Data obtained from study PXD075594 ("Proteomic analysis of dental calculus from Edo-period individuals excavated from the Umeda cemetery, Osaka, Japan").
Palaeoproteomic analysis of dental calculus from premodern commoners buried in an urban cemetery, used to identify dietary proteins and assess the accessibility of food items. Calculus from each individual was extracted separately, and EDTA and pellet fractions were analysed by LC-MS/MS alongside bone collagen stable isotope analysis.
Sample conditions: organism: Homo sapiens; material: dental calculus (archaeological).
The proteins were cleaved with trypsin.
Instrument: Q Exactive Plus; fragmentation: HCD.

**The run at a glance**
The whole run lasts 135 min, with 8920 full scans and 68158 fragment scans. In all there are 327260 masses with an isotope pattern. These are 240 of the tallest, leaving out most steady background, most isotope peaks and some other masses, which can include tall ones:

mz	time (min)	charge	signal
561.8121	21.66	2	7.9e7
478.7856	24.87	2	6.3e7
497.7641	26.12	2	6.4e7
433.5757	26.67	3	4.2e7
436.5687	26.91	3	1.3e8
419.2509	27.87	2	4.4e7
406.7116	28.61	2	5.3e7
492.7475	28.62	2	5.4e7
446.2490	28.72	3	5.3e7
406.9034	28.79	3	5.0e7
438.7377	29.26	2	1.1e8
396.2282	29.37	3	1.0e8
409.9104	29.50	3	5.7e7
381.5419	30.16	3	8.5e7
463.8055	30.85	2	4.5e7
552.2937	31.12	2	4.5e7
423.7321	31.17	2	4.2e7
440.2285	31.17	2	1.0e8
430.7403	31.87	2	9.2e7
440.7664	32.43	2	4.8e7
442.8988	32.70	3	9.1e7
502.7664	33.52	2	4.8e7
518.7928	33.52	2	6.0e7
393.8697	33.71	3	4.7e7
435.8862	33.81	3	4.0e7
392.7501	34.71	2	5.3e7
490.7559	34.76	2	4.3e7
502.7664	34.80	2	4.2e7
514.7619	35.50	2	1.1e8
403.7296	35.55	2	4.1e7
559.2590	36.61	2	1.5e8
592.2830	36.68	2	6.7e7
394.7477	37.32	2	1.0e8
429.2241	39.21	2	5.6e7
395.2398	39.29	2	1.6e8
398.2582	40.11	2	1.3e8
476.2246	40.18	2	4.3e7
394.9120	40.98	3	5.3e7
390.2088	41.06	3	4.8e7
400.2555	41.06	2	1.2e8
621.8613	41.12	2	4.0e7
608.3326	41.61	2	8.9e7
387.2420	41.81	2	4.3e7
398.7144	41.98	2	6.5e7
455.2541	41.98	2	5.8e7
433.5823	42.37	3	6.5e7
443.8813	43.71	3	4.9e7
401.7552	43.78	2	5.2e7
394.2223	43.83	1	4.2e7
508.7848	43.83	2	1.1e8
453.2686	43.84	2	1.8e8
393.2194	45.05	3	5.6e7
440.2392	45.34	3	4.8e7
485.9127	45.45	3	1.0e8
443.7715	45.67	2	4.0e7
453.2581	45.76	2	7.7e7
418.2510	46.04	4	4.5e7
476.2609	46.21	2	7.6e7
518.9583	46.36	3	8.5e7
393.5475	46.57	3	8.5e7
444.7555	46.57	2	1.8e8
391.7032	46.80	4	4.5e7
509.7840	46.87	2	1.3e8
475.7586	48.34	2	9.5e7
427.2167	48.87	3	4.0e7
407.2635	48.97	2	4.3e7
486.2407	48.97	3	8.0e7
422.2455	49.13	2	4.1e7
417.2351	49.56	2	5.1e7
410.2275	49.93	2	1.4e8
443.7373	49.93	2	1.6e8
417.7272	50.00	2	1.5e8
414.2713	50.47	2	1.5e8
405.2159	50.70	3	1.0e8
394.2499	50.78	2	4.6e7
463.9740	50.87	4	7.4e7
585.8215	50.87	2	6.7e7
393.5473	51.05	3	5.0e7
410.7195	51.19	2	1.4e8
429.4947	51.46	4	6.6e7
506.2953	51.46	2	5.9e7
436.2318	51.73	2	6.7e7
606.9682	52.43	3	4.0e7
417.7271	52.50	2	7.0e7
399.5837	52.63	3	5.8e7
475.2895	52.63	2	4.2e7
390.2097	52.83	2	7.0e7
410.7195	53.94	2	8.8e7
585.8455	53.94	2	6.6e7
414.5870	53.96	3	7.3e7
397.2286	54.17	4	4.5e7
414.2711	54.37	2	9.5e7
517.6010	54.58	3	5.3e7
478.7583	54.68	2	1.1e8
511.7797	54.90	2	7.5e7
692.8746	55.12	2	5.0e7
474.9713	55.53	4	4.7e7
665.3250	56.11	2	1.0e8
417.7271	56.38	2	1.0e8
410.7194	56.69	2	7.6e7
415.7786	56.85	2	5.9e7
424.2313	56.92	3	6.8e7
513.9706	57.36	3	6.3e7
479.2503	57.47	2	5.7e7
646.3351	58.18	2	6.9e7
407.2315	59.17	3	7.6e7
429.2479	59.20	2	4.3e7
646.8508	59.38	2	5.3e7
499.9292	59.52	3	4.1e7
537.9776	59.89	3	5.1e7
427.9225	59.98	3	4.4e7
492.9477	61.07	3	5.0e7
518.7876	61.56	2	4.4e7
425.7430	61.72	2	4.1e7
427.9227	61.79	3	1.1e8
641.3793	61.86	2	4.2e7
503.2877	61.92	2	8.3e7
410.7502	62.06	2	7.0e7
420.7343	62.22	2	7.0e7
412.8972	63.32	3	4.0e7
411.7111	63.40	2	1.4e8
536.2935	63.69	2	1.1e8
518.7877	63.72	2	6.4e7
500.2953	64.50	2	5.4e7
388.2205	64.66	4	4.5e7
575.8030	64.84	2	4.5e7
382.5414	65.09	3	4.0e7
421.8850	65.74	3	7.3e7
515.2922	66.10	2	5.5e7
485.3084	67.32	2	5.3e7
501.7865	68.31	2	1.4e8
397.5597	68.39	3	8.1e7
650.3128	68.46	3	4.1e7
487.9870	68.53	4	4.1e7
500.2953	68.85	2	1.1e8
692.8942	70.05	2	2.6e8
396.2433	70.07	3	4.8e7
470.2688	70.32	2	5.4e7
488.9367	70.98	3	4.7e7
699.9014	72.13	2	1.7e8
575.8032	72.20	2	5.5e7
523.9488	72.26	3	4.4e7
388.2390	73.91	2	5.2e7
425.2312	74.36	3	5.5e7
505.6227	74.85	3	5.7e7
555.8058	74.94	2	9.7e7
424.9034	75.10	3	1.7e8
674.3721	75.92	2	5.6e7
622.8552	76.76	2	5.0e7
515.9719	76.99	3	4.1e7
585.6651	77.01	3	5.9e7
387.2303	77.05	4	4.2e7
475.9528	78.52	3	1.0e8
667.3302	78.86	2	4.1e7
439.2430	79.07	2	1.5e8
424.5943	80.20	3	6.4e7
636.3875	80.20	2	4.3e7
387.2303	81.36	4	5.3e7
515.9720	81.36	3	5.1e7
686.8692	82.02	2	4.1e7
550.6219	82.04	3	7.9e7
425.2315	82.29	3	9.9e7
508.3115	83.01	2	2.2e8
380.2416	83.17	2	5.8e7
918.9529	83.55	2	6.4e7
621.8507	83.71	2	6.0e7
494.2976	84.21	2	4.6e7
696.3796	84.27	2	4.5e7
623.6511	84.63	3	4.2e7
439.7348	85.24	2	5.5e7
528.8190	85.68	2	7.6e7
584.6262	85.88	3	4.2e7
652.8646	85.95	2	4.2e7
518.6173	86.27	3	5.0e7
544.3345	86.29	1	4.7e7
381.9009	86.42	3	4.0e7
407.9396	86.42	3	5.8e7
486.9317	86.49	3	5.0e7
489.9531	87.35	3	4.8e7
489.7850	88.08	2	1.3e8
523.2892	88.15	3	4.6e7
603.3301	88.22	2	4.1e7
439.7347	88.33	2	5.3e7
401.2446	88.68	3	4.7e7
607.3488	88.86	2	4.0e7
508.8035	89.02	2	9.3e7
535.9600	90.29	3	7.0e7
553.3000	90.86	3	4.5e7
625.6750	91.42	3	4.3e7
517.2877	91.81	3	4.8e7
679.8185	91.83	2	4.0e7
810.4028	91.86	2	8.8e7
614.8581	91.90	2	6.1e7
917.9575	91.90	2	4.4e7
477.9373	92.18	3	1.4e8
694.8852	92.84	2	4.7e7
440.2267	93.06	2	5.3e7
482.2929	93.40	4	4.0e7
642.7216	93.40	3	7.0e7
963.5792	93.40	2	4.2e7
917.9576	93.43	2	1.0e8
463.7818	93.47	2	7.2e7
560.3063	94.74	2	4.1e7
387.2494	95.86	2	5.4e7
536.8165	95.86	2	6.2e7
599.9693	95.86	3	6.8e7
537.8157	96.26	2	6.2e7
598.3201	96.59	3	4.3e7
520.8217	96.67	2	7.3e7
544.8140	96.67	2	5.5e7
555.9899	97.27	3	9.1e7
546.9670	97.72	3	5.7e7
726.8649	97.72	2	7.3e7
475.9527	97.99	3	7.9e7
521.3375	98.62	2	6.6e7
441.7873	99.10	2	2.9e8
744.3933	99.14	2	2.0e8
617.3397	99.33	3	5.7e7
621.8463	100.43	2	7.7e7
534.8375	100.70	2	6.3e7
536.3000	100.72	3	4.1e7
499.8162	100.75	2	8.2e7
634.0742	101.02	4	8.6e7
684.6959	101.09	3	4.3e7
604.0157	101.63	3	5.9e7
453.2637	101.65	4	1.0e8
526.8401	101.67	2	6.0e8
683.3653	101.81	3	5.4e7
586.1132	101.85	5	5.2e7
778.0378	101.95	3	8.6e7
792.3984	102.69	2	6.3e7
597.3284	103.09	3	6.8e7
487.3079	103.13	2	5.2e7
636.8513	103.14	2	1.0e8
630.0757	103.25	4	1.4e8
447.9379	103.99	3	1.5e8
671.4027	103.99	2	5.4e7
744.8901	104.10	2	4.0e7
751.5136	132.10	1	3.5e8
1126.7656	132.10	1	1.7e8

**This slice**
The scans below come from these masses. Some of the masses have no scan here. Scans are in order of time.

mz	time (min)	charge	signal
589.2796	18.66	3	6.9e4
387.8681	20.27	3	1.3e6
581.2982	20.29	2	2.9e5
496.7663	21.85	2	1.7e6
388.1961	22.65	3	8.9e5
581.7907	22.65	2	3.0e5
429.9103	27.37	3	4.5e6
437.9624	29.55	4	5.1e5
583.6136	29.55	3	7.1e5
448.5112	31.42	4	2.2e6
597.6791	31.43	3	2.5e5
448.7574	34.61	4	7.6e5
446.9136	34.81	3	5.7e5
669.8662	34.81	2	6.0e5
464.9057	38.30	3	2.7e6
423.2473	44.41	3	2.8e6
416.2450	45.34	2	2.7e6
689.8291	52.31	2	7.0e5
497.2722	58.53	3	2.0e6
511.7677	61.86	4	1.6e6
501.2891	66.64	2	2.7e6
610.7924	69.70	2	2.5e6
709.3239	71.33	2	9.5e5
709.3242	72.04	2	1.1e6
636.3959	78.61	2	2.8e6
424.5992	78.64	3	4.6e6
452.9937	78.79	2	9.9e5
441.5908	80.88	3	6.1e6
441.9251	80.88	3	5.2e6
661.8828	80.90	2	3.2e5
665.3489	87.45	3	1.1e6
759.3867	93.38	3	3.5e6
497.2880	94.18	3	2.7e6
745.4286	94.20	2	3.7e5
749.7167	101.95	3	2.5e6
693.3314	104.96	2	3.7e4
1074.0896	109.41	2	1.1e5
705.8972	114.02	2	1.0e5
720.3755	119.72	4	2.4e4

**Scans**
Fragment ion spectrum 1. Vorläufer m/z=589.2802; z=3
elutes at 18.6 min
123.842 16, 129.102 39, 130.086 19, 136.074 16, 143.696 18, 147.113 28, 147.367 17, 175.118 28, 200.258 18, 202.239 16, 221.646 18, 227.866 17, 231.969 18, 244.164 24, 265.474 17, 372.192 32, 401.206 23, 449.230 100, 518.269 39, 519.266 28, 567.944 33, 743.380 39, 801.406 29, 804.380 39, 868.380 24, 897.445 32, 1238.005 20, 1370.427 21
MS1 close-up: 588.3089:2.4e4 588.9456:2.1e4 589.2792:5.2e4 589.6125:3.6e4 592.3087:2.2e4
Leading candidate: YRM[+15.9949]TYHPGPQGGAASR picked at isotope +1 (85%) or anything else (15%)
Peaks accounted for:
| m/z | ion |
|---|---|
| 136.07 | imm. Y |
| 175.12 | y1 |
| 372.19 | y8²⁺ |
| 449.23 | y10²⁺ |
| 518.27 | y6 |
| 743.38 | y8 |
| 804.38 | b6-CH4SO |
| 868.38 | b6 |
| 897.45 | y10 |

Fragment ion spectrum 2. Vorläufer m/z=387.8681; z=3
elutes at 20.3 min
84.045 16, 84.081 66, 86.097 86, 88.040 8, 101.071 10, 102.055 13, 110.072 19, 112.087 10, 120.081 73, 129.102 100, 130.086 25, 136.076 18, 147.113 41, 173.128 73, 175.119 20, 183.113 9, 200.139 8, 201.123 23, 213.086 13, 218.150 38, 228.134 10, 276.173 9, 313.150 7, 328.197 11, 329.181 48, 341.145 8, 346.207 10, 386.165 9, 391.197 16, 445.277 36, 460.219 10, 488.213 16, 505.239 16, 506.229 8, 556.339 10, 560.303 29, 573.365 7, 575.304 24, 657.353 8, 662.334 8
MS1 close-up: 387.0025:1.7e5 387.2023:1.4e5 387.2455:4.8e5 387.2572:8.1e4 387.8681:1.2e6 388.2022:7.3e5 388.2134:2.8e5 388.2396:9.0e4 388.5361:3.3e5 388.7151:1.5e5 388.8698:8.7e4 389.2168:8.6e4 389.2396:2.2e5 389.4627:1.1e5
Leading candidate: FKDNPDVQAK (99%)
Peaks accounted for:
| m/z | ion |
|---|---|
| 84.05 | imm. Q-NH3 |
| 84.08 | imm. K-NH3 |
| 88.04 | imm. D |
| 101.07 | imm. Q |
| 120.08 | imm. F |
| 129.10 | y1-H2O |
| 130.09 | y1-NH3 |
| 147.11 | y1 |
| 200.14 | y2-H2O |
| 201.12 | y2-NH3 |
| 213.09 | internal-PD |
| 218.15 | y2 |
| 228.13 | internal-VQ |
| 276.17 | b2 |
| 328.20 | y3-H2O |
| 329.18 | y6²⁺ |
| 346.21 | y3 |
| 391.20 | b3 |
| 445.28 | y4 |
| 488.21 | b4-NH3 |
| 505.24 | b4 |
| 560.30 | y5 |
| 657.35 | y6 |

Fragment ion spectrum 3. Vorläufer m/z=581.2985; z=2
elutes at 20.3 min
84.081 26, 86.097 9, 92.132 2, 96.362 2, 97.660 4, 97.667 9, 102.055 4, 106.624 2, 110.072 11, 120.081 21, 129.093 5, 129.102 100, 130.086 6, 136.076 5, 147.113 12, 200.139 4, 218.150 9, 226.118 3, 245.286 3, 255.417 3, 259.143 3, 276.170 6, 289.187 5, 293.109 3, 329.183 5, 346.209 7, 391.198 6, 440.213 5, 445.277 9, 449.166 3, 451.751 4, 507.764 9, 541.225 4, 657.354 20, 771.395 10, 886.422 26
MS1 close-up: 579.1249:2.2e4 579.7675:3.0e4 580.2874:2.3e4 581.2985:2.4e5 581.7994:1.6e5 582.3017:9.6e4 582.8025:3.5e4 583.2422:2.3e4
The same neutral mass as scan 2, at another charge and at about the same time. Recurring here: that scan's b2, b3, y1, y2, y3, y4, y6 and y6²⁺.
Leading candidate: FKDNPDVQAK (99%)
Peaks accounted for:
| m/z | ion |
|---|---|
| 84.08 | imm. K-NH3 |
| 120.08 | imm. F |
| 129.10 | y1-H2O |
| 130.09 | y1-NH3 |
| 147.11 | y1 |
| 200.14 | y2-H2O |
| 218.15 | y2 |
| 259.14 | b2-NH3 |
| 276.17 | b2 |
| 329.18 | y6²⁺ |
| 346.21 | y3 |
| 391.20 | b3 |
| 440.21 | internal-PDVQ |
| 445.28 | y4 |
| 507.76 | y9²⁺ |
| 657.35 | y6 |
| 771.40 | y7 |
| 886.42 | y8 |

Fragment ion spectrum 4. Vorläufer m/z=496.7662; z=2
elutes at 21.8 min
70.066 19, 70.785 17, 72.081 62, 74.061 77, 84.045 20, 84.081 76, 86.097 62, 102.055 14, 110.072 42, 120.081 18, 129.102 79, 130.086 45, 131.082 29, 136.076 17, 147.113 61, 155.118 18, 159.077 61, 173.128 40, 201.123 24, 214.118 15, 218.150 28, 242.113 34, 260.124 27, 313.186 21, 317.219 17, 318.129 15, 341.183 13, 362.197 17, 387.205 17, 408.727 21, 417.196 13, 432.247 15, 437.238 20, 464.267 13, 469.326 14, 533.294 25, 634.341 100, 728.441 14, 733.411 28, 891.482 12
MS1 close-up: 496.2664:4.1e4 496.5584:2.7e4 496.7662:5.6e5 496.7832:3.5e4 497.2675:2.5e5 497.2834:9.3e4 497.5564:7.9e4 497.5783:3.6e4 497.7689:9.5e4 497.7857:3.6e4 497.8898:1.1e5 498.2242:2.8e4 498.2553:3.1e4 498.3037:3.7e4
Leading candidate: TGTVTTDVAK (99%)
Peaks accounted for:
| m/z | ion |
|---|---|
| 72.08 | imm. V |
| 74.06 | a1 |
| 84.08 | imm. K-NH3 |
| 129.10 | y1-H2O |
| 130.09 | y1-NH3 |
| 131.08 | a2 |
| 147.11 | y1 |
| 159.08 | b2 |
| 201.12 | y2-NH3 |
| 218.15 | y2 |
| 242.11 | b3-H2O |
| 260.12 | b3 |
| 317.22 | y3 |
| 318.13 | internal-TTD |
| 341.18 | b4-H2O |
| 408.73 | y8-H2O²⁺ |
| 417.20 | internal-VTTD |
| 432.25 | y4 |
| 437.24 | y9-H2O²⁺ |
| 533.29 | y5 |
| 634.34 | y6 |
| 733.41 | y7 |
| 891.48 | y9 |

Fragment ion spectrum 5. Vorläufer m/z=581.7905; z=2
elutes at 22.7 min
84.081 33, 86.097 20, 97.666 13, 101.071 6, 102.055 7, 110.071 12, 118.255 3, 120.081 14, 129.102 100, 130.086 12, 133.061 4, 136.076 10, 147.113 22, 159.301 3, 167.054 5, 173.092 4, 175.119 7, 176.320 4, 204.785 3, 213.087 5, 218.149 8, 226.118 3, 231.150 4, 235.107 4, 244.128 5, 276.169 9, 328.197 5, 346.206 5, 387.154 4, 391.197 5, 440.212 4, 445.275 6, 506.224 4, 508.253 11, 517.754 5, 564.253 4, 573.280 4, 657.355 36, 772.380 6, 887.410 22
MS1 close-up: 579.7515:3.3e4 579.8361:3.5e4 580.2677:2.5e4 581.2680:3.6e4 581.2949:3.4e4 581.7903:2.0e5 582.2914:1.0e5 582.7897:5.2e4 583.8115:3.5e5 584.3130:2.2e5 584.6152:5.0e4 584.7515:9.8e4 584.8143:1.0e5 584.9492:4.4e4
Against scan 2, the neutral mass is about 0.98 Da heavier. Shared peaks include that scan's b2, b3, y1, y2, y3, y4 and y6. Moved by the same mass: scan 2's b4 to 506.22.
Leading candidate: FKDN[+0.9840]PDVQAK (99%)
Peaks accounted for:
| m/z | ion |
|---|---|
| 84.08 | imm. K-NH3 |
| 101.07 | imm. Q |
| 120.08 | imm. F |
| 129.10 | y1-H2O |
| 130.09 | y1-NH3 |
| 147.11 | y1 |
| 218.15 | y2 |
| 276.17 | b2 |
| 328.20 | y3-H2O |
| 346.21 | y3 |
| 391.20 | b3 |
| 440.21 | internal-PDVQ |
| 445.28 | y4 |
| 506.22 | b4 |
| 508.25 | y9²⁺ |
| 573.28 | parent-NH3²⁺ |
| 657.36 | y6 |
| 772.38 | y7 |
| 887.41 | y8 |

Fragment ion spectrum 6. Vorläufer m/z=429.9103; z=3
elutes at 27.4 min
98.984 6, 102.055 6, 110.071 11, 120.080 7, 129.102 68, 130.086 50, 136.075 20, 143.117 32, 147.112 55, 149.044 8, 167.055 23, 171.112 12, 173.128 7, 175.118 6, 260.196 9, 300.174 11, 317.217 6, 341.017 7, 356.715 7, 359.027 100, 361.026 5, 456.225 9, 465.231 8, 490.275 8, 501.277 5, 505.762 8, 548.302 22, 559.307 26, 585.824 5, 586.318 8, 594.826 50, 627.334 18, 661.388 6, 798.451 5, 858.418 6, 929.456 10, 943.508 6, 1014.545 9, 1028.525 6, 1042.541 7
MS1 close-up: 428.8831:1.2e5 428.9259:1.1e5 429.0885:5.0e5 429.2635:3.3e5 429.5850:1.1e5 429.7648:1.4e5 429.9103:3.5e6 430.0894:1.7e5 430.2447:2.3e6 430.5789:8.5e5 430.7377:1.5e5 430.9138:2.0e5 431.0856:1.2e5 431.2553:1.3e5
Leading candidate: VAYRHLGSSGLK (99%)
Peaks accounted for:
| m/z | ion |
|---|---|
| 110.07 | imm. H |
| 129.10 | y1-H2O |
| 130.09 | y1-NH3 |
| 136.08 | imm. Y |
| 143.12 | a2 |
| 147.11 | y1 |
| 171.11 | b2 |
| 260.20 | y2 |
| 317.22 | y3 |
| 490.28 | b4 |
| 505.76 | b10-H2O²⁺ |
| 548.30 | y6 |
| 559.31 | y10²⁺ |
| 585.82 | y11-H2O²⁺ |
| 586.32 | y11-NH3²⁺ |
| 594.83 | y11²⁺ |
| 627.33 | b5 |
| 661.39 | y7 |
| 798.45 | y8 |
| 1028.53 | b10 |

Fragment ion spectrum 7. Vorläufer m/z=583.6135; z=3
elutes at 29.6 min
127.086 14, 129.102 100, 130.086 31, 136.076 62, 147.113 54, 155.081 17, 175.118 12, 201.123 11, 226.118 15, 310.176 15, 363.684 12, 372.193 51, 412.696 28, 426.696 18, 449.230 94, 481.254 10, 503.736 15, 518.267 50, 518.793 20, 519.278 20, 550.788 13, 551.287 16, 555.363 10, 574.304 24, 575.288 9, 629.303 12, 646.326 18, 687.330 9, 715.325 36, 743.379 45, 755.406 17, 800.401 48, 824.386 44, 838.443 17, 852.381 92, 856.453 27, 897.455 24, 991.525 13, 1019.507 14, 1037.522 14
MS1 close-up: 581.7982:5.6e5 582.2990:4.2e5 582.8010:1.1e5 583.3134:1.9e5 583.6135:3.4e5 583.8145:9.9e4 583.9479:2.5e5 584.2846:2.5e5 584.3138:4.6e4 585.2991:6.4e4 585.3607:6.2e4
Leading candidate: YRMTYHPGPQGGAASR (90%)
Peaks accounted for:
| m/z | ion |
|---|---|
| 127.09 | internal-PG-CO |
| 136.08 | imm. Y |
| 155.08 | internal-PG |
| 175.12 | y1 |
| 226.12 | internal-PQ |
| 363.68 | y8-NH3²⁺ |
| 372.19 | y8²⁺ |
| 426.70 | b6²⁺ |
| 449.23 | y10²⁺ |
| 503.74 | b8²⁺ |
| 518.27 | y6 |
| 629.30 | y7-NH3 |
| 646.33 | y7 |
| 687.33 | a5 |
| 715.33 | b5 |
| 743.38 | y8 |
| 800.40 | y9 |
| 824.39 | a6 |
| 852.38 | b6 |
| 897.46 | y10 |

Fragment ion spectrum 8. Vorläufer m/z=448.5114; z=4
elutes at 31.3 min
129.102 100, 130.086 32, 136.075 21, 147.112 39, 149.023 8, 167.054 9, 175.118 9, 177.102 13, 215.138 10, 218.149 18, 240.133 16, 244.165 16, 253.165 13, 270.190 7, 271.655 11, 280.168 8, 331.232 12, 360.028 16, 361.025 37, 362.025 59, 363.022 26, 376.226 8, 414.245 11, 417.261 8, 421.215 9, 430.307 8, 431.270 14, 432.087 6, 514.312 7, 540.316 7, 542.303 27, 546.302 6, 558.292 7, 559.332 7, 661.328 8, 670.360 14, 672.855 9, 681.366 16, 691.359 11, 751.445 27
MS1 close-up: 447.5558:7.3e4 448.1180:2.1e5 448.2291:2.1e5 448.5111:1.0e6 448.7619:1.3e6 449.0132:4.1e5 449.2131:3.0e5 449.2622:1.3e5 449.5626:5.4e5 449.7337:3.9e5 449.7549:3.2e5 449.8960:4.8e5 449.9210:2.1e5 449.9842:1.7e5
Leading candidate: LRSGQQLEKPSHVLAK (99%)
Peaks accounted for:
| m/z | ion |
|---|---|
| 129.10 | y1-H2O |
| 130.09 | y1-NH3 |
| 147.11 | y1 |
| 218.15 | y2 |
| 253.17 | b2-NH3 |
| 270.19 | b2 |
| 271.66 | b5²⁺ |
| 331.23 | y3 |
| 376.23 | y7²⁺ |
| 414.25 | b4 |
| 421.22 | internal-PSHV |
| 431.27 | y8-H2O²⁺ |
| 514.31 | a5 |
| 542.30 | b5 |
| 670.36 | b6 |
| 672.86 | b12-NH3²⁺ |
| 681.37 | b12²⁺ |
| 751.45 | y7 |

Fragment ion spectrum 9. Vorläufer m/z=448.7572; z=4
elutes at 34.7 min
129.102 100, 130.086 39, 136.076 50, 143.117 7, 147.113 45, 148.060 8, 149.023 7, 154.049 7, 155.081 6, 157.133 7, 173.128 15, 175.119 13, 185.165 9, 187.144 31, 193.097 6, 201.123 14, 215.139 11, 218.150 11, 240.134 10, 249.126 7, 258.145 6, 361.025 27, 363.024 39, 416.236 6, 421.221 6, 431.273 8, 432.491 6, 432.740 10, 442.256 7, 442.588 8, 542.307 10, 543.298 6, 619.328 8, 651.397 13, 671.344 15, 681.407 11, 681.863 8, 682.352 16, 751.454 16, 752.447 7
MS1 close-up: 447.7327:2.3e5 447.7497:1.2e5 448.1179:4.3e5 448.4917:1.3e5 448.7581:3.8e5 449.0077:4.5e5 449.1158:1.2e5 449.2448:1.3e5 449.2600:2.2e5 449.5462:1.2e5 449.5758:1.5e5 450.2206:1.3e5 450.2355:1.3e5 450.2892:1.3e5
Relative to scan 8, this peptide measures about 0.98 Da heavier. Shared peaks include that scan's b5, y1, y2 and y7. Shifted by that mass, divided by the ion's charge: that scan's b6 to 671.34, b12²⁺ to 681.86.
Leading candidate: LRSGQQ[+0.9840]LEKPSHVLAK (70%) or LRSGQ[+0.9840]QLEKPSHVLAK (20%)
The peaks do not settle the modification site.
Fragments explained for the leading candidate:
| m/z | ion |
|---|---|
| 129.10 | y1-H2O |
| 130.09 | y1-NH3 |
| 147.11 | y1 |
| 201.12 | y2-NH3 |
| 218.15 | y2 |
| 421.22 | internal-PSHV |
| 431.27 | y8-H2O²⁺ |
| 542.31 | b5 |
| 671.34 | b6 |
| 681.86 | b12²⁺ |
| 751.45 | y7 |

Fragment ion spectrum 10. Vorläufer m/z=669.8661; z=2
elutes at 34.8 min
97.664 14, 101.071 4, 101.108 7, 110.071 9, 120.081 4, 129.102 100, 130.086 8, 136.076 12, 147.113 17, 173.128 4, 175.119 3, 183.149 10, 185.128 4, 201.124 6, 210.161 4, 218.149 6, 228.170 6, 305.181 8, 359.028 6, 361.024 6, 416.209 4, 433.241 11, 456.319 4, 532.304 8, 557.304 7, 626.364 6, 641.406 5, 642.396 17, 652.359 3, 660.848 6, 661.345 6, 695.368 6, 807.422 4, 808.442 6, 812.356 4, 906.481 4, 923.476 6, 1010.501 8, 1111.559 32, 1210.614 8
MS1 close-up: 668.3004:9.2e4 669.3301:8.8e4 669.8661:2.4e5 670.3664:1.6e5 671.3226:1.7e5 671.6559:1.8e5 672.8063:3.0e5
Leading candidate: KVTSDLYVQSAK (99%)
Peaks accounted for:
| m/z | ion |
|---|---|
| 101.07 | imm. Q |
| 101.11 | a1 |
| 129.10 | y1-H2O |
| 130.09 | y1-NH3 |
| 136.08 | imm. Y |
| 147.11 | y1 |
| 201.12 | y2-NH3 |
| 210.16 | b2-H2O |
| 218.15 | y2 |
| 228.17 | b2 |
| 305.18 | y3 |
| 416.21 | y4-NH3 |
| 433.24 | y4 |
| 532.30 | y5 |
| 660.85 | parent-H2O²⁺ |
| 661.35 | parent-NH3²⁺ |
| 695.37 | y6 |
| 807.42 | b7 |
| 808.44 | y7 |
| 906.48 | b8 |
| 923.48 | y8 |
| 1010.50 | y9 |
| 1111.56 | y10 |
| 1210.61 | y11 |

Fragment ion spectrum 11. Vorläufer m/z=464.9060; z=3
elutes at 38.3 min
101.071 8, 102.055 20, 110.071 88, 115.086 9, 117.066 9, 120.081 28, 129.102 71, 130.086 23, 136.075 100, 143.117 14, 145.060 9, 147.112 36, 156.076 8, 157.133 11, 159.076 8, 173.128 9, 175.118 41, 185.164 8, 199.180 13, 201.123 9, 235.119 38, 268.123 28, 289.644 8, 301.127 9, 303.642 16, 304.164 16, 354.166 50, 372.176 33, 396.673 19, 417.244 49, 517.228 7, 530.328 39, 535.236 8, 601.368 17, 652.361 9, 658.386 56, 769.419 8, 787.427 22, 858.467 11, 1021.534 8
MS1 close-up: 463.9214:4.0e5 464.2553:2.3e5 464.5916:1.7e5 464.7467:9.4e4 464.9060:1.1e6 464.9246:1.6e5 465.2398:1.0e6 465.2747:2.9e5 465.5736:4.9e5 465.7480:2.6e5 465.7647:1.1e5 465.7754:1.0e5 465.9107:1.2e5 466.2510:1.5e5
Leading candidate: HPHYAEGALLER (99%)
Peaks accounted for:
| m/z | ion |
|---|---|
| 102.06 | imm. E |
| 110.07 | imm. H |
| 136.08 | imm. Y |
| 175.12 | y1 |
| 235.12 | b2 |
| 268.12 | b4²⁺ |
| 301.13 | internal-HY |
| 303.64 | b5²⁺ |
| 304.16 | y2 |
| 354.17 | b3-H2O |
| 372.18 | b3 |
| 396.67 | b7²⁺ |
| 417.24 | y3 |
| 517.23 | b4-H2O |
| 530.33 | y4 |
| 535.24 | b4 |
| 601.37 | y5 |
| 658.39 | y6 |
| 769.42 | y7-H2O |
| 787.43 | y7 |
| 858.47 | y8 |
| 1021.53 | y9 |

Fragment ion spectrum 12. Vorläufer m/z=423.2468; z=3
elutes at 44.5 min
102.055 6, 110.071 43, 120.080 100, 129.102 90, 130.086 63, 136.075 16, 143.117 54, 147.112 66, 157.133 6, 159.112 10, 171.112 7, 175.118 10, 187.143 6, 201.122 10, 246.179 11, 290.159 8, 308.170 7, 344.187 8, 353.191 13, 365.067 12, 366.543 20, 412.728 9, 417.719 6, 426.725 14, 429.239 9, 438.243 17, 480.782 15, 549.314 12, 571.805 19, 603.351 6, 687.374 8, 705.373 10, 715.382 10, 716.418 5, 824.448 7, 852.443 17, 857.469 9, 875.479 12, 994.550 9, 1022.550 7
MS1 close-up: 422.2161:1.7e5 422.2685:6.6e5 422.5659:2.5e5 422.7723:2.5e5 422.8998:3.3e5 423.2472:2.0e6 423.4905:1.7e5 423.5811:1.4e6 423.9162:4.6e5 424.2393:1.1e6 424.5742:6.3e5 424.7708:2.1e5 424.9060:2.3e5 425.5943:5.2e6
Leading candidate: GLHARPAATFVK (80%) or anything else (20%)
Peaks accounted for:
| m/z | ion |
|---|---|
| 110.07 | imm. H |
| 120.08 | imm. F |
| 129.10 | y1-H2O |
| 130.09 | y1-NH3 |
| 143.12 | a2 |
| 147.11 | y1 |
| 171.11 | b2 |
| 246.18 | y2 |
| 290.16 | b3-H2O |
| 308.17 | b3 |
| 366.54 | y10³⁺ |
| 429.24 | b9-H2O²⁺ |
| 438.24 | b9²⁺ |
| 480.78 | y9²⁺ |
| 549.31 | y10²⁺ |
| 857.47 | b9-H2O |
| 875.48 | b9 |
| 994.55 | a10 |
| 1022.55 | b10 |

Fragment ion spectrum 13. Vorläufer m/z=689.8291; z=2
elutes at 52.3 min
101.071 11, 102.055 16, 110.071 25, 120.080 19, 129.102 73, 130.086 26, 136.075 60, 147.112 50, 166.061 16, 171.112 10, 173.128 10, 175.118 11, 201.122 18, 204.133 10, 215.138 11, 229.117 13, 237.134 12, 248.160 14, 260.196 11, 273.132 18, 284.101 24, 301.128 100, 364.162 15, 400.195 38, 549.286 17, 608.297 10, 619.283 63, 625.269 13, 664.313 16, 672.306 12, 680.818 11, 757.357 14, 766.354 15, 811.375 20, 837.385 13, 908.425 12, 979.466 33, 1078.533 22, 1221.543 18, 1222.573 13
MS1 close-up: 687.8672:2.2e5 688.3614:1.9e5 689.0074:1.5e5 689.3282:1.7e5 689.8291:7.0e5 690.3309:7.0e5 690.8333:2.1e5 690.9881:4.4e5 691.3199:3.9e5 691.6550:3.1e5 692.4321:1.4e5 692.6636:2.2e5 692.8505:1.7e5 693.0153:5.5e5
Leading candidate: YHVAAAFPSAC[+57.0215]GK (99%)
Peaks accounted for:
| m/z | ion |
|---|---|
| 110.07 | imm. H |
| 120.08 | imm. F |
| 129.10 | y1-H2O |
| 130.09 | y1-NH3 |
| 136.08 | imm. Y |
| 147.11 | y1 |
| 171.11 | internal-VA |
| 204.13 | y2 |
| 237.13 | internal-HV |
| 273.13 | a2 |
| 301.13 | b2 |
| 364.16 | y3 |
| 400.20 | b3 |
| 608.30 | y12²⁺ |
| 619.28 | y6 |
| 680.82 | parent-H2O²⁺ |
| 766.35 | y7 |
| 837.39 | y8 |
| 908.43 | y9 |
| 979.47 | y10 |
| 1078.53 | y11 |

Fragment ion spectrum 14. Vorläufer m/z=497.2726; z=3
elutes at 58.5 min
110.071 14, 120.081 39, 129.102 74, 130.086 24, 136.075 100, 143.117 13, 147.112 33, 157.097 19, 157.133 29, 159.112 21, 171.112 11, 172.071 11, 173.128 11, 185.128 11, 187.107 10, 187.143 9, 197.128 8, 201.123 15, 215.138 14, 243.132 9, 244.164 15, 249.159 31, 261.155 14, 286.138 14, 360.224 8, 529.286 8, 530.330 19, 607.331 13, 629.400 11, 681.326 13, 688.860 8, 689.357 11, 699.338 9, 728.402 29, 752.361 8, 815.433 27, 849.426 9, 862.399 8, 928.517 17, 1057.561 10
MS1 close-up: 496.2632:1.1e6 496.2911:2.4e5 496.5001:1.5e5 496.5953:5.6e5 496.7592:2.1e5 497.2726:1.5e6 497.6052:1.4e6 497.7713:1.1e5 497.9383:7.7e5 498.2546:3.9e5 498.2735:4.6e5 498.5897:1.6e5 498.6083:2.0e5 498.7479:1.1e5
Leading candidate: IYGVELSPERQAK (99%)
Peaks accounted for:
| m/z | ion |
|---|---|
| 129.10 | y1-H2O |
| 130.09 | y1-NH3 |
| 136.08 | imm. Y |
| 147.11 | y1 |
| 157.10 | internal-GV |
| 201.12 | y2-NH3 |
| 215.14 | internal-EL-CO |
| 243.13 | internal-EL |
| 249.16 | a2 |
| 286.14 | internal-GVE |
| 529.29 | y9²⁺ |
| 607.33 | y11²⁺ |
| 688.86 | y12²⁺ |
| 689.36 | y12²⁺ isotope |
| 728.40 | y6 |
| 815.43 | y7 |
| 928.52 | y8 |
| 1057.56 | y9 |

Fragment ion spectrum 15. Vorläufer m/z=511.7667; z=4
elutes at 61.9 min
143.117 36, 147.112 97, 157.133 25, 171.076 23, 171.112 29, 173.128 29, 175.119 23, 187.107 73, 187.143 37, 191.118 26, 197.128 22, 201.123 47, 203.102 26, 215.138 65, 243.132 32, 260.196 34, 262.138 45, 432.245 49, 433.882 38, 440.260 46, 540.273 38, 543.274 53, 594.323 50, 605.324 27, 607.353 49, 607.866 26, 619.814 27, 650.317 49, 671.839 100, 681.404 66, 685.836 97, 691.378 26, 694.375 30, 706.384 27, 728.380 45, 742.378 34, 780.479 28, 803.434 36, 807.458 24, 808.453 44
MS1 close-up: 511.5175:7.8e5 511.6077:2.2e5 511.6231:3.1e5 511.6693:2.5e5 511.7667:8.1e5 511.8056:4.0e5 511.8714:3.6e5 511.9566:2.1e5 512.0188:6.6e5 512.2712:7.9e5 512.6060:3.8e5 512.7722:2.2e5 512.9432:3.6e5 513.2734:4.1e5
Leading candidate: SWRLNERHYGALQGLDK picked at isotope +1 (80%) or SWRLNERHYGALQ[+0.9840]GLDK (10%)
A deamidated peptide is hard to tell from a heavier isotope of the unmodified one.
Fragments explained for the leading candidate:
| m/z | ion |
|---|---|
| 147.11 | y1 |
| 262.14 | y2 |
| 432.25 | y4 |
| 433.88 | b10³⁺ |
| 540.27 | b8²⁺ |
| 543.27 | y5-NH3 |
| 650.32 | b10²⁺ |
| 685.84 | b11²⁺ |
| 742.38 | b12²⁺ |

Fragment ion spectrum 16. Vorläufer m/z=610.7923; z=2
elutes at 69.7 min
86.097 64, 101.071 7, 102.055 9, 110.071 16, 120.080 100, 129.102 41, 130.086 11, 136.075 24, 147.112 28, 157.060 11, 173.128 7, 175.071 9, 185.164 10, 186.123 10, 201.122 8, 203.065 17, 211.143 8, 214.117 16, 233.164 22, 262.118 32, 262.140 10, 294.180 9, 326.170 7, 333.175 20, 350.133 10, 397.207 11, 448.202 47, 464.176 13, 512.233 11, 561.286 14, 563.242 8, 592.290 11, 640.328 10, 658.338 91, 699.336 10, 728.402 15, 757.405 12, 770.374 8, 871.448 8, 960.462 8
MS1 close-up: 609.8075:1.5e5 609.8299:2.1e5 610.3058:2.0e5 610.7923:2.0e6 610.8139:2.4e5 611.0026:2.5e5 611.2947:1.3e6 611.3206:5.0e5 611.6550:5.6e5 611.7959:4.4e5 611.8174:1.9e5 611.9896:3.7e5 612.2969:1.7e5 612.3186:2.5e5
Leading candidate: SDFNVPLDADK (99%)
Peaks accounted for:
| m/z | ion |
|---|---|
| 86.10 | imm. L/I |
| 120.08 | imm. F |
| 129.10 | y1-H2O |
| 130.09 | y1-NH3 |
| 147.11 | y1 |
| 175.07 | a2 |
| 186.12 | internal-NV-CO |
| 203.07 | b2 |
| 211.14 | internal-PL |
| 214.12 | internal-NV |
| 262.12 | internal-FN |
| 262.14 | y2 |
| 326.17 | internal-PLD |
| 333.18 | y3 |
| 350.13 | b3 |
| 397.21 | internal-PLDA |
| 448.20 | y4 |
| 464.18 | b4 |
| 512.23 | internal-PLDAD |
| 561.29 | y5 |
| 563.24 | b5 |
| 640.33 | y6-H2O |
| 658.34 | y6 |
| 757.41 | y7 |
| 871.45 | y8 |

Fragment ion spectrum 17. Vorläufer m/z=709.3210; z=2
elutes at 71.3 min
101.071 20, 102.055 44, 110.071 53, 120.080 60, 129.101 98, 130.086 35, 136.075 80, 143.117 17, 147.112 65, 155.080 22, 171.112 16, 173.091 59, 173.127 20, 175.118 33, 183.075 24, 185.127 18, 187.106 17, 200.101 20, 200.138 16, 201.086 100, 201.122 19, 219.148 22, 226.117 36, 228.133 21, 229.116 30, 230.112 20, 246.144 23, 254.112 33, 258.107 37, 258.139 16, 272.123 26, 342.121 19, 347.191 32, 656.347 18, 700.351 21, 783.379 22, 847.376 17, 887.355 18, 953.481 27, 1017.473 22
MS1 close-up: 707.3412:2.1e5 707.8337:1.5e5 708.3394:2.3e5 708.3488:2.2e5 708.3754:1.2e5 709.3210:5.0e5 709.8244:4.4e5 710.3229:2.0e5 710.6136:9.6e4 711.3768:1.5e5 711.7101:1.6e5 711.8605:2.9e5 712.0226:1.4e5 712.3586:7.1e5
Leading candidate: EAAEGIM[+15.9949]GHM[+15.9949]INL (90%)
Peaks accounted for:
| m/z | ion |
|---|---|
| 102.06 | a1 |
| 110.07 | imm. H |
| 173.09 | a2 |
| 183.08 | b2-H2O |
| 201.09 | b2 |
| 228.13 | y2-H2O |
| 229.12 | y2-NH3 |
| 246.14 | y2 |
| 254.11 | b3-H2O |
| 258.11 | internal-AEG |
| 272.12 | b3 |
| 342.12 | internal-M[+15.9949]GH |
| 783.38 | y7-CH4SO |
| 847.38 | y7 |
| 953.48 | y9-CH4SO |
| 1017.47 | y9 |

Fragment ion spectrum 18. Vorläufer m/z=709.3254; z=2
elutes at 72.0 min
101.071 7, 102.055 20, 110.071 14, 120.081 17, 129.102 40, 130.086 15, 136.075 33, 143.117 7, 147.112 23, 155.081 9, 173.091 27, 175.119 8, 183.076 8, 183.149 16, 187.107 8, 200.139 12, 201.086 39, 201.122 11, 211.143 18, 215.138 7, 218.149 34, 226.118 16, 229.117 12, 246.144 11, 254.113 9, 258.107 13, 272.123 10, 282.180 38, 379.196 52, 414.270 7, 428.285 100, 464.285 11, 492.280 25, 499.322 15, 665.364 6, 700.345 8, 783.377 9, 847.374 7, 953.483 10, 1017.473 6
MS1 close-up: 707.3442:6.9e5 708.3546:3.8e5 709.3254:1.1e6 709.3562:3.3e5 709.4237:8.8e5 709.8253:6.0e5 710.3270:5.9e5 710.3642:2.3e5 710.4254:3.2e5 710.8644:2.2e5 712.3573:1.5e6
Same precursor as scan 17. Shared peaks include that scan's b2, b3, y2, y7 and y9.
Leading candidate: EAAEGIM[+15.9949]GHM[+15.9949]INL (99%)
Peaks accounted for:
| m/z | ion |
|---|---|
| 102.06 | a1 |
| 110.07 | imm. H |
| 173.09 | a2 |
| 183.08 | b2-H2O |
| 201.09 | b2 |
| 229.12 | y2-NH3 |
| 246.14 | y2 |
| 254.11 | b3-H2O |
| 258.11 | internal-AEG |
| 272.12 | b3 |
| 700.35 | y6 |
| 783.38 | y7-CH4SO |
| 847.37 | y7 |
| 953.48 | y9-CH4SO |
| 1017.47 | y9 |

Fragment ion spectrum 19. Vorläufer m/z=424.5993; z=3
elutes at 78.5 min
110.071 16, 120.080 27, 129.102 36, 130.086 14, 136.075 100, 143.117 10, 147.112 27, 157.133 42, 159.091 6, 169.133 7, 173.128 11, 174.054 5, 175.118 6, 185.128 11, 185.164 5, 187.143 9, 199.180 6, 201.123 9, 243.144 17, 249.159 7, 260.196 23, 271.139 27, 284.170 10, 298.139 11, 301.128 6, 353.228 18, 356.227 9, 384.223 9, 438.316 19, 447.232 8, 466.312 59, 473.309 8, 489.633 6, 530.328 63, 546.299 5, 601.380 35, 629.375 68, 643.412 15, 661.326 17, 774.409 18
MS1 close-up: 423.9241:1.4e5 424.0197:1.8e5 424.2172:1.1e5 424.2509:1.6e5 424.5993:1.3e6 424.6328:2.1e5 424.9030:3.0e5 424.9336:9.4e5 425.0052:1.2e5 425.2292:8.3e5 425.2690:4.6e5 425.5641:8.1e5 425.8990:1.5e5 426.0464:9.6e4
Leading candidate: RPVLYIGGGVIK (99%)
Peaks accounted for:
| m/z | ion |
|---|---|
| 129.10 | y1-H2O |
| 130.09 | y1-NH3 |
| 136.08 | imm. Y |
| 147.11 | y1 |
| 260.20 | y2 |
| 271.14 | internal-GGGV |
| 353.23 | b3 |
| 438.32 | a4 |
| 466.31 | b4 |
| 473.31 | y5 |
| 530.33 | y6 |
| 601.38 | a5 |
| 629.38 | b5 |
| 643.41 | y7 |

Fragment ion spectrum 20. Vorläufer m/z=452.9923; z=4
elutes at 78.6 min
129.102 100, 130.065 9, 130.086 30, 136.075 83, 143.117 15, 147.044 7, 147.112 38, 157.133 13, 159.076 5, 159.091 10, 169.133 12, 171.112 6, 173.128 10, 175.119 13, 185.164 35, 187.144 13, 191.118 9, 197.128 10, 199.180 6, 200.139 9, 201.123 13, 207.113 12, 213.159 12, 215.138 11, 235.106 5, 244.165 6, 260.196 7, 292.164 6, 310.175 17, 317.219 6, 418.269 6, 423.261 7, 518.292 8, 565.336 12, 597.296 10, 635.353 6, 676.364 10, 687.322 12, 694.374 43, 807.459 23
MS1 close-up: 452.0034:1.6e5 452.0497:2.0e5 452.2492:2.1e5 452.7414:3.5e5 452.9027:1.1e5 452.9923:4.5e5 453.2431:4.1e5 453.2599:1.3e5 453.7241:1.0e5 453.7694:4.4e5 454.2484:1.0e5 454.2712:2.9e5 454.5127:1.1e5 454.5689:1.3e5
Leading candidate: no reliable match

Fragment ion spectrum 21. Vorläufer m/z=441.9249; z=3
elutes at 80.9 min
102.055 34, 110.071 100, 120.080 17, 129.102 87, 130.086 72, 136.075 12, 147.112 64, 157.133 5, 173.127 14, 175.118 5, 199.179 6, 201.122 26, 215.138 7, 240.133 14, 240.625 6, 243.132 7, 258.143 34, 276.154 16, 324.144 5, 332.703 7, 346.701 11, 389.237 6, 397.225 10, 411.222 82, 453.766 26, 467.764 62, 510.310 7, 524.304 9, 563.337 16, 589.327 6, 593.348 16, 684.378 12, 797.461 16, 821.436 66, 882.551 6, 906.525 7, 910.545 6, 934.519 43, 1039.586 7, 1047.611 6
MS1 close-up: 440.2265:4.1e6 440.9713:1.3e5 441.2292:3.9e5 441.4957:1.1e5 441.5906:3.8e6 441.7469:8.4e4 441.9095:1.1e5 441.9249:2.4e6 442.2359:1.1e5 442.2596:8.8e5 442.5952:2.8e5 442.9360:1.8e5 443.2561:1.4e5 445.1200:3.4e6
Leading candidate: HWRLVEIIEK picked at isotope +1 (99%)
Peaks accounted for:
| m/z | ion |
|---|---|
| 102.06 | imm. E |
| 110.07 | imm. H |
| 129.10 | y1-H2O |
| 130.09 | y1-NH3 |
| 147.11 | y1 |
| 215.14 | internal-EI-CO |
| 240.63 | b3²⁺ |
| 243.13 | internal-EI |
| 258.14 | y2-H2O |
| 276.15 | y2 |
| 324.14 | b2 |
| 346.70 | b5²⁺ |
| 389.24 | y3 |
| 411.22 | b6²⁺ |
| 467.76 | b7²⁺ |
| 524.30 | b8²⁺ |
| 593.35 | y9²⁺ |
| 821.44 | b6 |
| 906.53 | a7 |
| 934.52 | b7 |
| 1047.61 | b8 |

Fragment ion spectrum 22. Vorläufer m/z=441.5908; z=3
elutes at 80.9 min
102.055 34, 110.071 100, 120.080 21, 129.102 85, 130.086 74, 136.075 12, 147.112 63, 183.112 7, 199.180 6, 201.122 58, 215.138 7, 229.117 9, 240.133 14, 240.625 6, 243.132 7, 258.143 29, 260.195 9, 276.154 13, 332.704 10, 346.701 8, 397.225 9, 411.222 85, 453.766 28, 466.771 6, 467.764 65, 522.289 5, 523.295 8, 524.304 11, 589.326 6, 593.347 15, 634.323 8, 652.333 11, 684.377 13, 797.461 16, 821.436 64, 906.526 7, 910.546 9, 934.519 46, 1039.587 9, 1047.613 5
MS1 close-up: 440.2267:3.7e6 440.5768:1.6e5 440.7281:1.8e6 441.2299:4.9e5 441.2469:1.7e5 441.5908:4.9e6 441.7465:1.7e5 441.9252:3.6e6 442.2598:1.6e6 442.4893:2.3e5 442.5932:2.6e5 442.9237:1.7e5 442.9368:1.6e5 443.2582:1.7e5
Leading candidate: HWRLVEIIEK (99%)
Peaks accounted for:
| m/z | ion |
|---|---|
| 102.06 | imm. E |
| 110.07 | imm. H |
| 129.10 | y1-H2O |
| 130.09 | y1-NH3 |
| 147.11 | y1 |
| 201.12 | internal-VE-CO |
| 215.14 | internal-EI-CO |
| 229.12 | internal-VE |
| 240.63 | b3²⁺ |
| 243.13 | internal-EI |
| 258.14 | y2-H2O |
| 276.15 | y2 |
| 346.70 | b5²⁺ |
| 411.22 | b6²⁺ |
| 467.76 | b7²⁺ |
| 524.30 | b8²⁺ |
| 593.35 | y9²⁺ |
| 821.44 | b6 |
| 906.53 | a7 |
| 934.52 | b7 |

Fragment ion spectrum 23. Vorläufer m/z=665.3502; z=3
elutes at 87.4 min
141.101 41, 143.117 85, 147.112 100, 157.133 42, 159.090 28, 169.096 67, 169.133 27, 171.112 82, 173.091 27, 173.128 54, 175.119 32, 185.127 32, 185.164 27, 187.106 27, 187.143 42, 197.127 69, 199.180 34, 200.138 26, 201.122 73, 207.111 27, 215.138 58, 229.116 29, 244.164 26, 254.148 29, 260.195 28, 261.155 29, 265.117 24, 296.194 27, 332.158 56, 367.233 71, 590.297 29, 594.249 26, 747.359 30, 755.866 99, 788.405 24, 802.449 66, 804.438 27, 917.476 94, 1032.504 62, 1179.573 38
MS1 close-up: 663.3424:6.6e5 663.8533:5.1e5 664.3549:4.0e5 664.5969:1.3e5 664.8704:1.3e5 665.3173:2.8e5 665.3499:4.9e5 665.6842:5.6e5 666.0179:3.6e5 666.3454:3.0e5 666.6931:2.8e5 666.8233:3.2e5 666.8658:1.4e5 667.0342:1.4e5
Leading candidate: AVITVPAYFN[+0.9840]DAQRQATK (90%)
Peaks accounted for:
| m/z | ion |
|---|---|
| 141.10 | internal-PA-CO |
| 143.12 | a2 |
| 147.11 | y1 |
| 169.10 | internal-PA |
| 169.13 | internal-VP-CO |
| 171.11 | b2 |
| 173.09 | internal-AT |
| 173.13 | internal-TV-CO |
| 187.14 | internal-IT-CO |
| 197.13 | internal-VP |
| 201.12 | internal-TV |
| 215.14 | internal-IT |
| 332.16 | internal-PAY |
| 367.23 | b4-H2O |
| 747.36 | y13-NH3²⁺ |
| 755.87 | y13²⁺ |
| 802.45 | y7 |
| 917.48 | y8 |
| 1032.50 | y9 |
| 1179.57 | y10 |

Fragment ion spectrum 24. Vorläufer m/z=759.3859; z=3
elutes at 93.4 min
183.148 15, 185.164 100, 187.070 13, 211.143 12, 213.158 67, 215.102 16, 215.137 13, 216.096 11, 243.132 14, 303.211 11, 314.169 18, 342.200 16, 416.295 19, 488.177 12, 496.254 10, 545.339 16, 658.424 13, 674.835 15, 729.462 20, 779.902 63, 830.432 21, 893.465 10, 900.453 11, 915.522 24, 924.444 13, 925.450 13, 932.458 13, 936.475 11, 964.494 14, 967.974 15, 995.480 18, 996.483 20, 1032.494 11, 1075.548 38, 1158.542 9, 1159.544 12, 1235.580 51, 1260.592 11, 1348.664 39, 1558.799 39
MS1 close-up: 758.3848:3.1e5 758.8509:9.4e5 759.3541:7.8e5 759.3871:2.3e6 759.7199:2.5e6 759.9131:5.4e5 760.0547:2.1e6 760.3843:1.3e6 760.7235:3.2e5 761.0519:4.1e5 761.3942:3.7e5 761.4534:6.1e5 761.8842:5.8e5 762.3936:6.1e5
Leading candidate: unknown

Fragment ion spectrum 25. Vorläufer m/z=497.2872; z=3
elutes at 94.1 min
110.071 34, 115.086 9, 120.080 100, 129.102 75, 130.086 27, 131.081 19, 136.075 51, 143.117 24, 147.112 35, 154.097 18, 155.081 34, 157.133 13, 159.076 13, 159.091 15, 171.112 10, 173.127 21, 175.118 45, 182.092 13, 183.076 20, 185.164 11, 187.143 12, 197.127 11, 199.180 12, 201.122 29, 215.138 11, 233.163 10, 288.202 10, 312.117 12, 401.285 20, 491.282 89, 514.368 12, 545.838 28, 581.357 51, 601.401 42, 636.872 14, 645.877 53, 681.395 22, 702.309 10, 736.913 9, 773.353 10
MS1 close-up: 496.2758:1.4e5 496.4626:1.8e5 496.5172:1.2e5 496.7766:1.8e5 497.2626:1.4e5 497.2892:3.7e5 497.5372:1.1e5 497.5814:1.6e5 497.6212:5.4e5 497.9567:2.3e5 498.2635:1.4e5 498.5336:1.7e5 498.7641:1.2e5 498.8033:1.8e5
Leading candidate: QAEAYRAVSLLLR (99%)
Peaks accounted for:
| m/z | ion |
|---|---|
| 136.08 | imm. Y |
| 143.12 | internal-AV-CO |
| 171.11 | internal-AV |
| 173.13 | internal-SL-CO |
| 175.12 | y1 |
| 182.09 | b2-H2O |
| 183.08 | b2-NH3 |
| 201.12 | internal-SL |
| 288.20 | y2 |
| 312.12 | b3-NH3 |
| 401.29 | y3 |
| 491.28 | parent-H2O³⁺ |
| 514.37 | y4 |
| 545.84 | y9²⁺ |
| 581.36 | y10²⁺ |
| 601.40 | y5 |
| 636.87 | y11-H2O²⁺ |
| 645.88 | y11²⁺ |
| 681.40 | y12²⁺ |
| 773.35 | b7-NH3 |

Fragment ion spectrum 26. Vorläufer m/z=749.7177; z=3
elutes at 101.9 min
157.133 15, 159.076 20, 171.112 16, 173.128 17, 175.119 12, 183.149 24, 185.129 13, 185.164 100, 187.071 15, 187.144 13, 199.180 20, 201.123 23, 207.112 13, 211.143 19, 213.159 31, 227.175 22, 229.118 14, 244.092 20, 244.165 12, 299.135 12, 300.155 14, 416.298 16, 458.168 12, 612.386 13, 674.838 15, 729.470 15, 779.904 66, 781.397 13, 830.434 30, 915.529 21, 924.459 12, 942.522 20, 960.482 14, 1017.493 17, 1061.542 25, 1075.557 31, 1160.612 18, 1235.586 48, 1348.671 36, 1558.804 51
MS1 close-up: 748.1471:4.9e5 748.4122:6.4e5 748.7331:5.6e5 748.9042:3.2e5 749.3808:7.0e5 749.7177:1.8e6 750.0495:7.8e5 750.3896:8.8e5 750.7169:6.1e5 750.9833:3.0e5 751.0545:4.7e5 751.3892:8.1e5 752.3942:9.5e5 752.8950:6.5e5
Leading candidate: VLDAGMTPILC[+57.0215]C[+57.0215]GEALEIRK picked at isotope +1 (99%)
Peaks accounted for:
| m/z | ion |
|---|---|
| 157.13 | internal-AL-CO |
| 159.08 | internal-DA-CO |
| 183.15 | internal-PI-CO |
| 185.13 | internal-AL |
| 185.16 | a2 |
| 187.07 | internal-DA |
| 199.18 | internal-IL-CO |
| 201.12 | internal-LD-CO |
| 211.14 | internal-PI |
| 213.16 | b2 |
| 227.18 | internal-IL |
| 229.12 | internal-LD |
| 244.09 | internal-DAG |
| 300.16 | internal-LDA |
| 416.30 | y3 |
| 674.84 | y11²⁺ |
| 729.47 | y6 |
| 779.90 | y13²⁺ |
| 830.43 | y14²⁺ |
| 915.53 | y8 |
| 924.46 | y16²⁺ |
| 1017.49 | y18²⁺ |
| 1075.56 | y9 |
| 1235.59 | y10 |
| 1348.67 | y11 |
| 1558.80 | y13 |

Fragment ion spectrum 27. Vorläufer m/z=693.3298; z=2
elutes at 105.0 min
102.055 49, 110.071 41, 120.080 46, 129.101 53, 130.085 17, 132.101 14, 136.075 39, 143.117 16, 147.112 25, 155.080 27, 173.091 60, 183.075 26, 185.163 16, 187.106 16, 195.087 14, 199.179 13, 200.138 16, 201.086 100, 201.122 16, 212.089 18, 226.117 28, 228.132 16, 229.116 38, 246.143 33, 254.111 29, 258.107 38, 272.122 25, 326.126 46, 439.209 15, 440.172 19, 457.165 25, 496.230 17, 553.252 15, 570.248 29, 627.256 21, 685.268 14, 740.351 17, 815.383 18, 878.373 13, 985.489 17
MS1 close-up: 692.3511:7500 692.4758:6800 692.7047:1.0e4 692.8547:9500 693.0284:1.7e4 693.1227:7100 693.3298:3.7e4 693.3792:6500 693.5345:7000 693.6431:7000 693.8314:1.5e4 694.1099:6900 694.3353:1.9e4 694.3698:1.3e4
Compared with scan 17, the neutral mass is about 31.98 Da lighter. Shared peaks include that scan's b2, b3 and y2. Moved by the same mass: scan 17's y7 to 815.38, y9 to 985.49.
Leading candidate: EAAEGIMGHMINL (99%)
Peaks accounted for:
| m/z | ion |
|---|---|
| 102.06 | a1 |
| 110.07 | imm. H |
| 132.10 | y1 |
| 173.09 | a2 |
| 183.08 | b2-H2O |
| 195.09 | internal-GH |
| 201.09 | b2 |
| 228.13 | y2-H2O |
| 229.12 | y2-NH3 |
| 246.14 | y2 |
| 254.11 | b3-H2O |
| 258.11 | internal-AEG |
| 272.12 | b3 |
| 326.13 | internal-MGH |
| 439.21 | internal-IMGH |
| 440.17 | b5-H2O |
| 457.17 | internal-MGHM |
| 496.23 | internal-HMIN |
| 553.25 | b6-H2O |
| 815.38 | y7 |
| 878.37 | b9-H2O |
| 985.49 | y9 |

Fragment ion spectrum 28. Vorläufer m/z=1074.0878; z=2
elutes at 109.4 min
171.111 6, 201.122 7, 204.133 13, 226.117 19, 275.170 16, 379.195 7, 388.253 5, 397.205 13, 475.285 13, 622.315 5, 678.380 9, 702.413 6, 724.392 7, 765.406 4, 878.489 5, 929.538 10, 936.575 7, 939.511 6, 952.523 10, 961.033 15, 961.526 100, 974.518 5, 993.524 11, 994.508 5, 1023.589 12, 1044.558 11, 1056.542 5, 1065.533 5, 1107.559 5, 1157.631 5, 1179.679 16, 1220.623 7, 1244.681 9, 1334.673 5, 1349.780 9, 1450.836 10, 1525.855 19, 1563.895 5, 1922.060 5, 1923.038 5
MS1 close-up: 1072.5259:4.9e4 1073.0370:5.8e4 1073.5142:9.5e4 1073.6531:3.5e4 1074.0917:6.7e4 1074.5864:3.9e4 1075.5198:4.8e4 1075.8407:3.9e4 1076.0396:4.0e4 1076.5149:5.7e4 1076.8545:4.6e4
Leading candidate: PQPPTTPALSLN[+0.9840]NINISIAGK (95%)
Peaks accounted for:
| m/z | ion |
|---|---|
| 201.12 | internal-LS |
| 204.13 | y2 |
| 226.12 | b2 |
| 275.17 | y3 |
| 388.25 | y4 |
| 397.21 | internal-PPTT |
| 475.29 | y5 |
| 622.32 | b6 |
| 702.41 | y7 |
| 929.54 | y9 |
| 952.52 | y19-H2O²⁺ |
| 961.53 | y19²⁺ |
| 1044.56 | y10 |
| 1157.63 | y11 |
| 1244.68 | y12 |
| 1525.86 | y15 |
| 1922.06 | y19 |

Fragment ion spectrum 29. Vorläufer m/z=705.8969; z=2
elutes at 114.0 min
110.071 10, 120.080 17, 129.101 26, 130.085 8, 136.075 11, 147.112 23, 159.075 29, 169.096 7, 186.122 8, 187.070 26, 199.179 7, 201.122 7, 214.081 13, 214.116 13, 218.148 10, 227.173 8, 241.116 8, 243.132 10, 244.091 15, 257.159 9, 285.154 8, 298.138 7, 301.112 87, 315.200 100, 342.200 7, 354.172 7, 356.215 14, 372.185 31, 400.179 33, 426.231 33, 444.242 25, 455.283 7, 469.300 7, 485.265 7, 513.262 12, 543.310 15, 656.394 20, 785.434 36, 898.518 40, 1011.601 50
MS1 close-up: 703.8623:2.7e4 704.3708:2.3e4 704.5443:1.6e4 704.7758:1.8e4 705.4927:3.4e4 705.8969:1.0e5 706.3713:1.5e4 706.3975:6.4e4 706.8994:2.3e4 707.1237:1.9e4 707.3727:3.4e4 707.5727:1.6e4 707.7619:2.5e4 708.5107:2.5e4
Leading candidate: DAGGVLLELVEPAK (99%)
Peaks accounted for:
| m/z | ion |
|---|---|
| 129.10 | y1-H2O |
| 130.09 | y1-NH3 |
| 147.11 | y1 |
| 159.08 | a2 |
| 169.10 | internal-PA |
| 187.07 | b2 |
| 199.18 | internal-LL-CO |
| 201.12 | y2-NH3 |
| 214.12 | internal-GGV |
| 218.15 | y2 |
| 227.17 | internal-LL |
| 243.13 | internal-LE |
| 244.09 | b3 |
| 285.15 | internal-AGGV |
| 298.14 | internal-EPA |
| 301.11 | b4 |
| 315.20 | y3 |
| 342.20 | internal-ELV |
| 356.22 | internal-LLE |
| 372.19 | a5 |
| 400.18 | b5 |
| 426.23 | y4-H2O |
| 444.24 | y4 |
| 455.28 | internal-VLLE |
| 469.30 | internal-LLEL |
| 485.27 | a6 |
| 513.26 | b6 |
| 543.31 | y5 |
| 656.39 | y6 |
| 785.43 | y7 |
| 898.52 | y8 |
| 1011.60 | y9 |

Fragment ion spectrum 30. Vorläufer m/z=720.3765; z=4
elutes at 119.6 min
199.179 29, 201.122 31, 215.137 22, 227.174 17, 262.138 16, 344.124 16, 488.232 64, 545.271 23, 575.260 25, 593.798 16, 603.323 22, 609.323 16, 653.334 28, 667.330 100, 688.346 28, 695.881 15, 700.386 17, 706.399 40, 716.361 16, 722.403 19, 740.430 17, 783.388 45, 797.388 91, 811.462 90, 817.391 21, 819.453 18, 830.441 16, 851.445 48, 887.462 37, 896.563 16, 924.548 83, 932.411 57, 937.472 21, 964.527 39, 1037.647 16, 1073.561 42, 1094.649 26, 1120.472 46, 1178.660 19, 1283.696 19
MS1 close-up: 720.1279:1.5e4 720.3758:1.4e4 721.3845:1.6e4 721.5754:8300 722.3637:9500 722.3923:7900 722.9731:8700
Leading candidate: ARLFDGRSGEPFPYPISVGYMYILK picked at isotope +2 (90%)
Peaks accounted for:
| m/z | ion |
|---|---|
| 545.27 | b10²⁺ |
| 593.80 | b11²⁺ |
| 603.32 | b5 |
| 667.33 | b12²⁺ |
| 797.39 | b14²⁺ |
| 830.44 | y6 |
| 887.46 | y7 |
| 1073.56 | y9 |
| 1283.70 | y11 |

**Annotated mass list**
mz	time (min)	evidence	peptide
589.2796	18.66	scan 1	YRM[+15.9949]TYHPGPQGGAASR picked at isotope +1
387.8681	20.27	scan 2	FKDNPDVQAK
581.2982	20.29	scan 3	FKDNPDVQAK
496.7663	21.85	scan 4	TGTVTTDVAK
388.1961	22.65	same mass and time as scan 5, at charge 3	FKDN[+0.9840]PDVQAK
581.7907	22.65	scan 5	FKDN[+0.9840]PDVQAK
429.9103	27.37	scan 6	VAYRHLGSSGLK
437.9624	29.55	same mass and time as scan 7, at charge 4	YRMTYHPGPQGGAASR
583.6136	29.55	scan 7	YRMTYHPGPQGGAASR
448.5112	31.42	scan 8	LRSGQQLEKPSHVLAK
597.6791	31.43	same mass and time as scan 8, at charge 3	LRSGQQLEKPSHVLAK
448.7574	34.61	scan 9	LRSGQQ[+0.9840]LEKPSHVLAK (site uncertain)
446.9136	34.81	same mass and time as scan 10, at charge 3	KVTSDLYVQSAK
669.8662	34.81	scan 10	KVTSDLYVQSAK
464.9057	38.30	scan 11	HPHYAEGALLER
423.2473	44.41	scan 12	GLHARPAATFVK (uncertain)
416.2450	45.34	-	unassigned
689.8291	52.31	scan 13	YHVAAAFPSAC[+57.0215]GK
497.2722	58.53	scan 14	IYGVELSPERQAK
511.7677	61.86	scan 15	SWRLNERHYGALQGLDK picked at isotope +1 (uncertain)
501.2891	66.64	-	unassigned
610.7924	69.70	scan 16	SDFNVPLDADK
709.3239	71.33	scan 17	EAAEGIM[+15.9949]GHM[+15.9949]INL
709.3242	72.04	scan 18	EAAEGIM[+15.9949]GHM[+15.9949]INL
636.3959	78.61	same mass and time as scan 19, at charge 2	RPVLYIGGGVIK
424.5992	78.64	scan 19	RPVLYIGGGVIK
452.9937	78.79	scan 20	unassigned
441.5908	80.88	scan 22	HWRLVEIIEK
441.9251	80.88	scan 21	HWRLVEIIEK picked at isotope +1
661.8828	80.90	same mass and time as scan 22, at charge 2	HWRLVEIIEK
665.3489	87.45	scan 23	AVITVPAYFN[+0.9840]DAQRQATK
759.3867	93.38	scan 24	unassigned
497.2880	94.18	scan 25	QAEAYRAVSLLLR
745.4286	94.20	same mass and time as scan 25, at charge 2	QAEAYRAVSLLLR
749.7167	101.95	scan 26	VLDAGMTPILC[+57.0215]C[+57.0215]GEALEIRK picked at isotope +1
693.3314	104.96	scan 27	EAAEGIMGHMINL
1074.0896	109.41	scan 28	PQPPTTPALSLN[+0.9840]NINISIAGK
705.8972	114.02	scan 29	DAGGVLLELVEPAK
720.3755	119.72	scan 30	ARLFDGRSGEPFPYPISVGYMYILK picked at isotope +2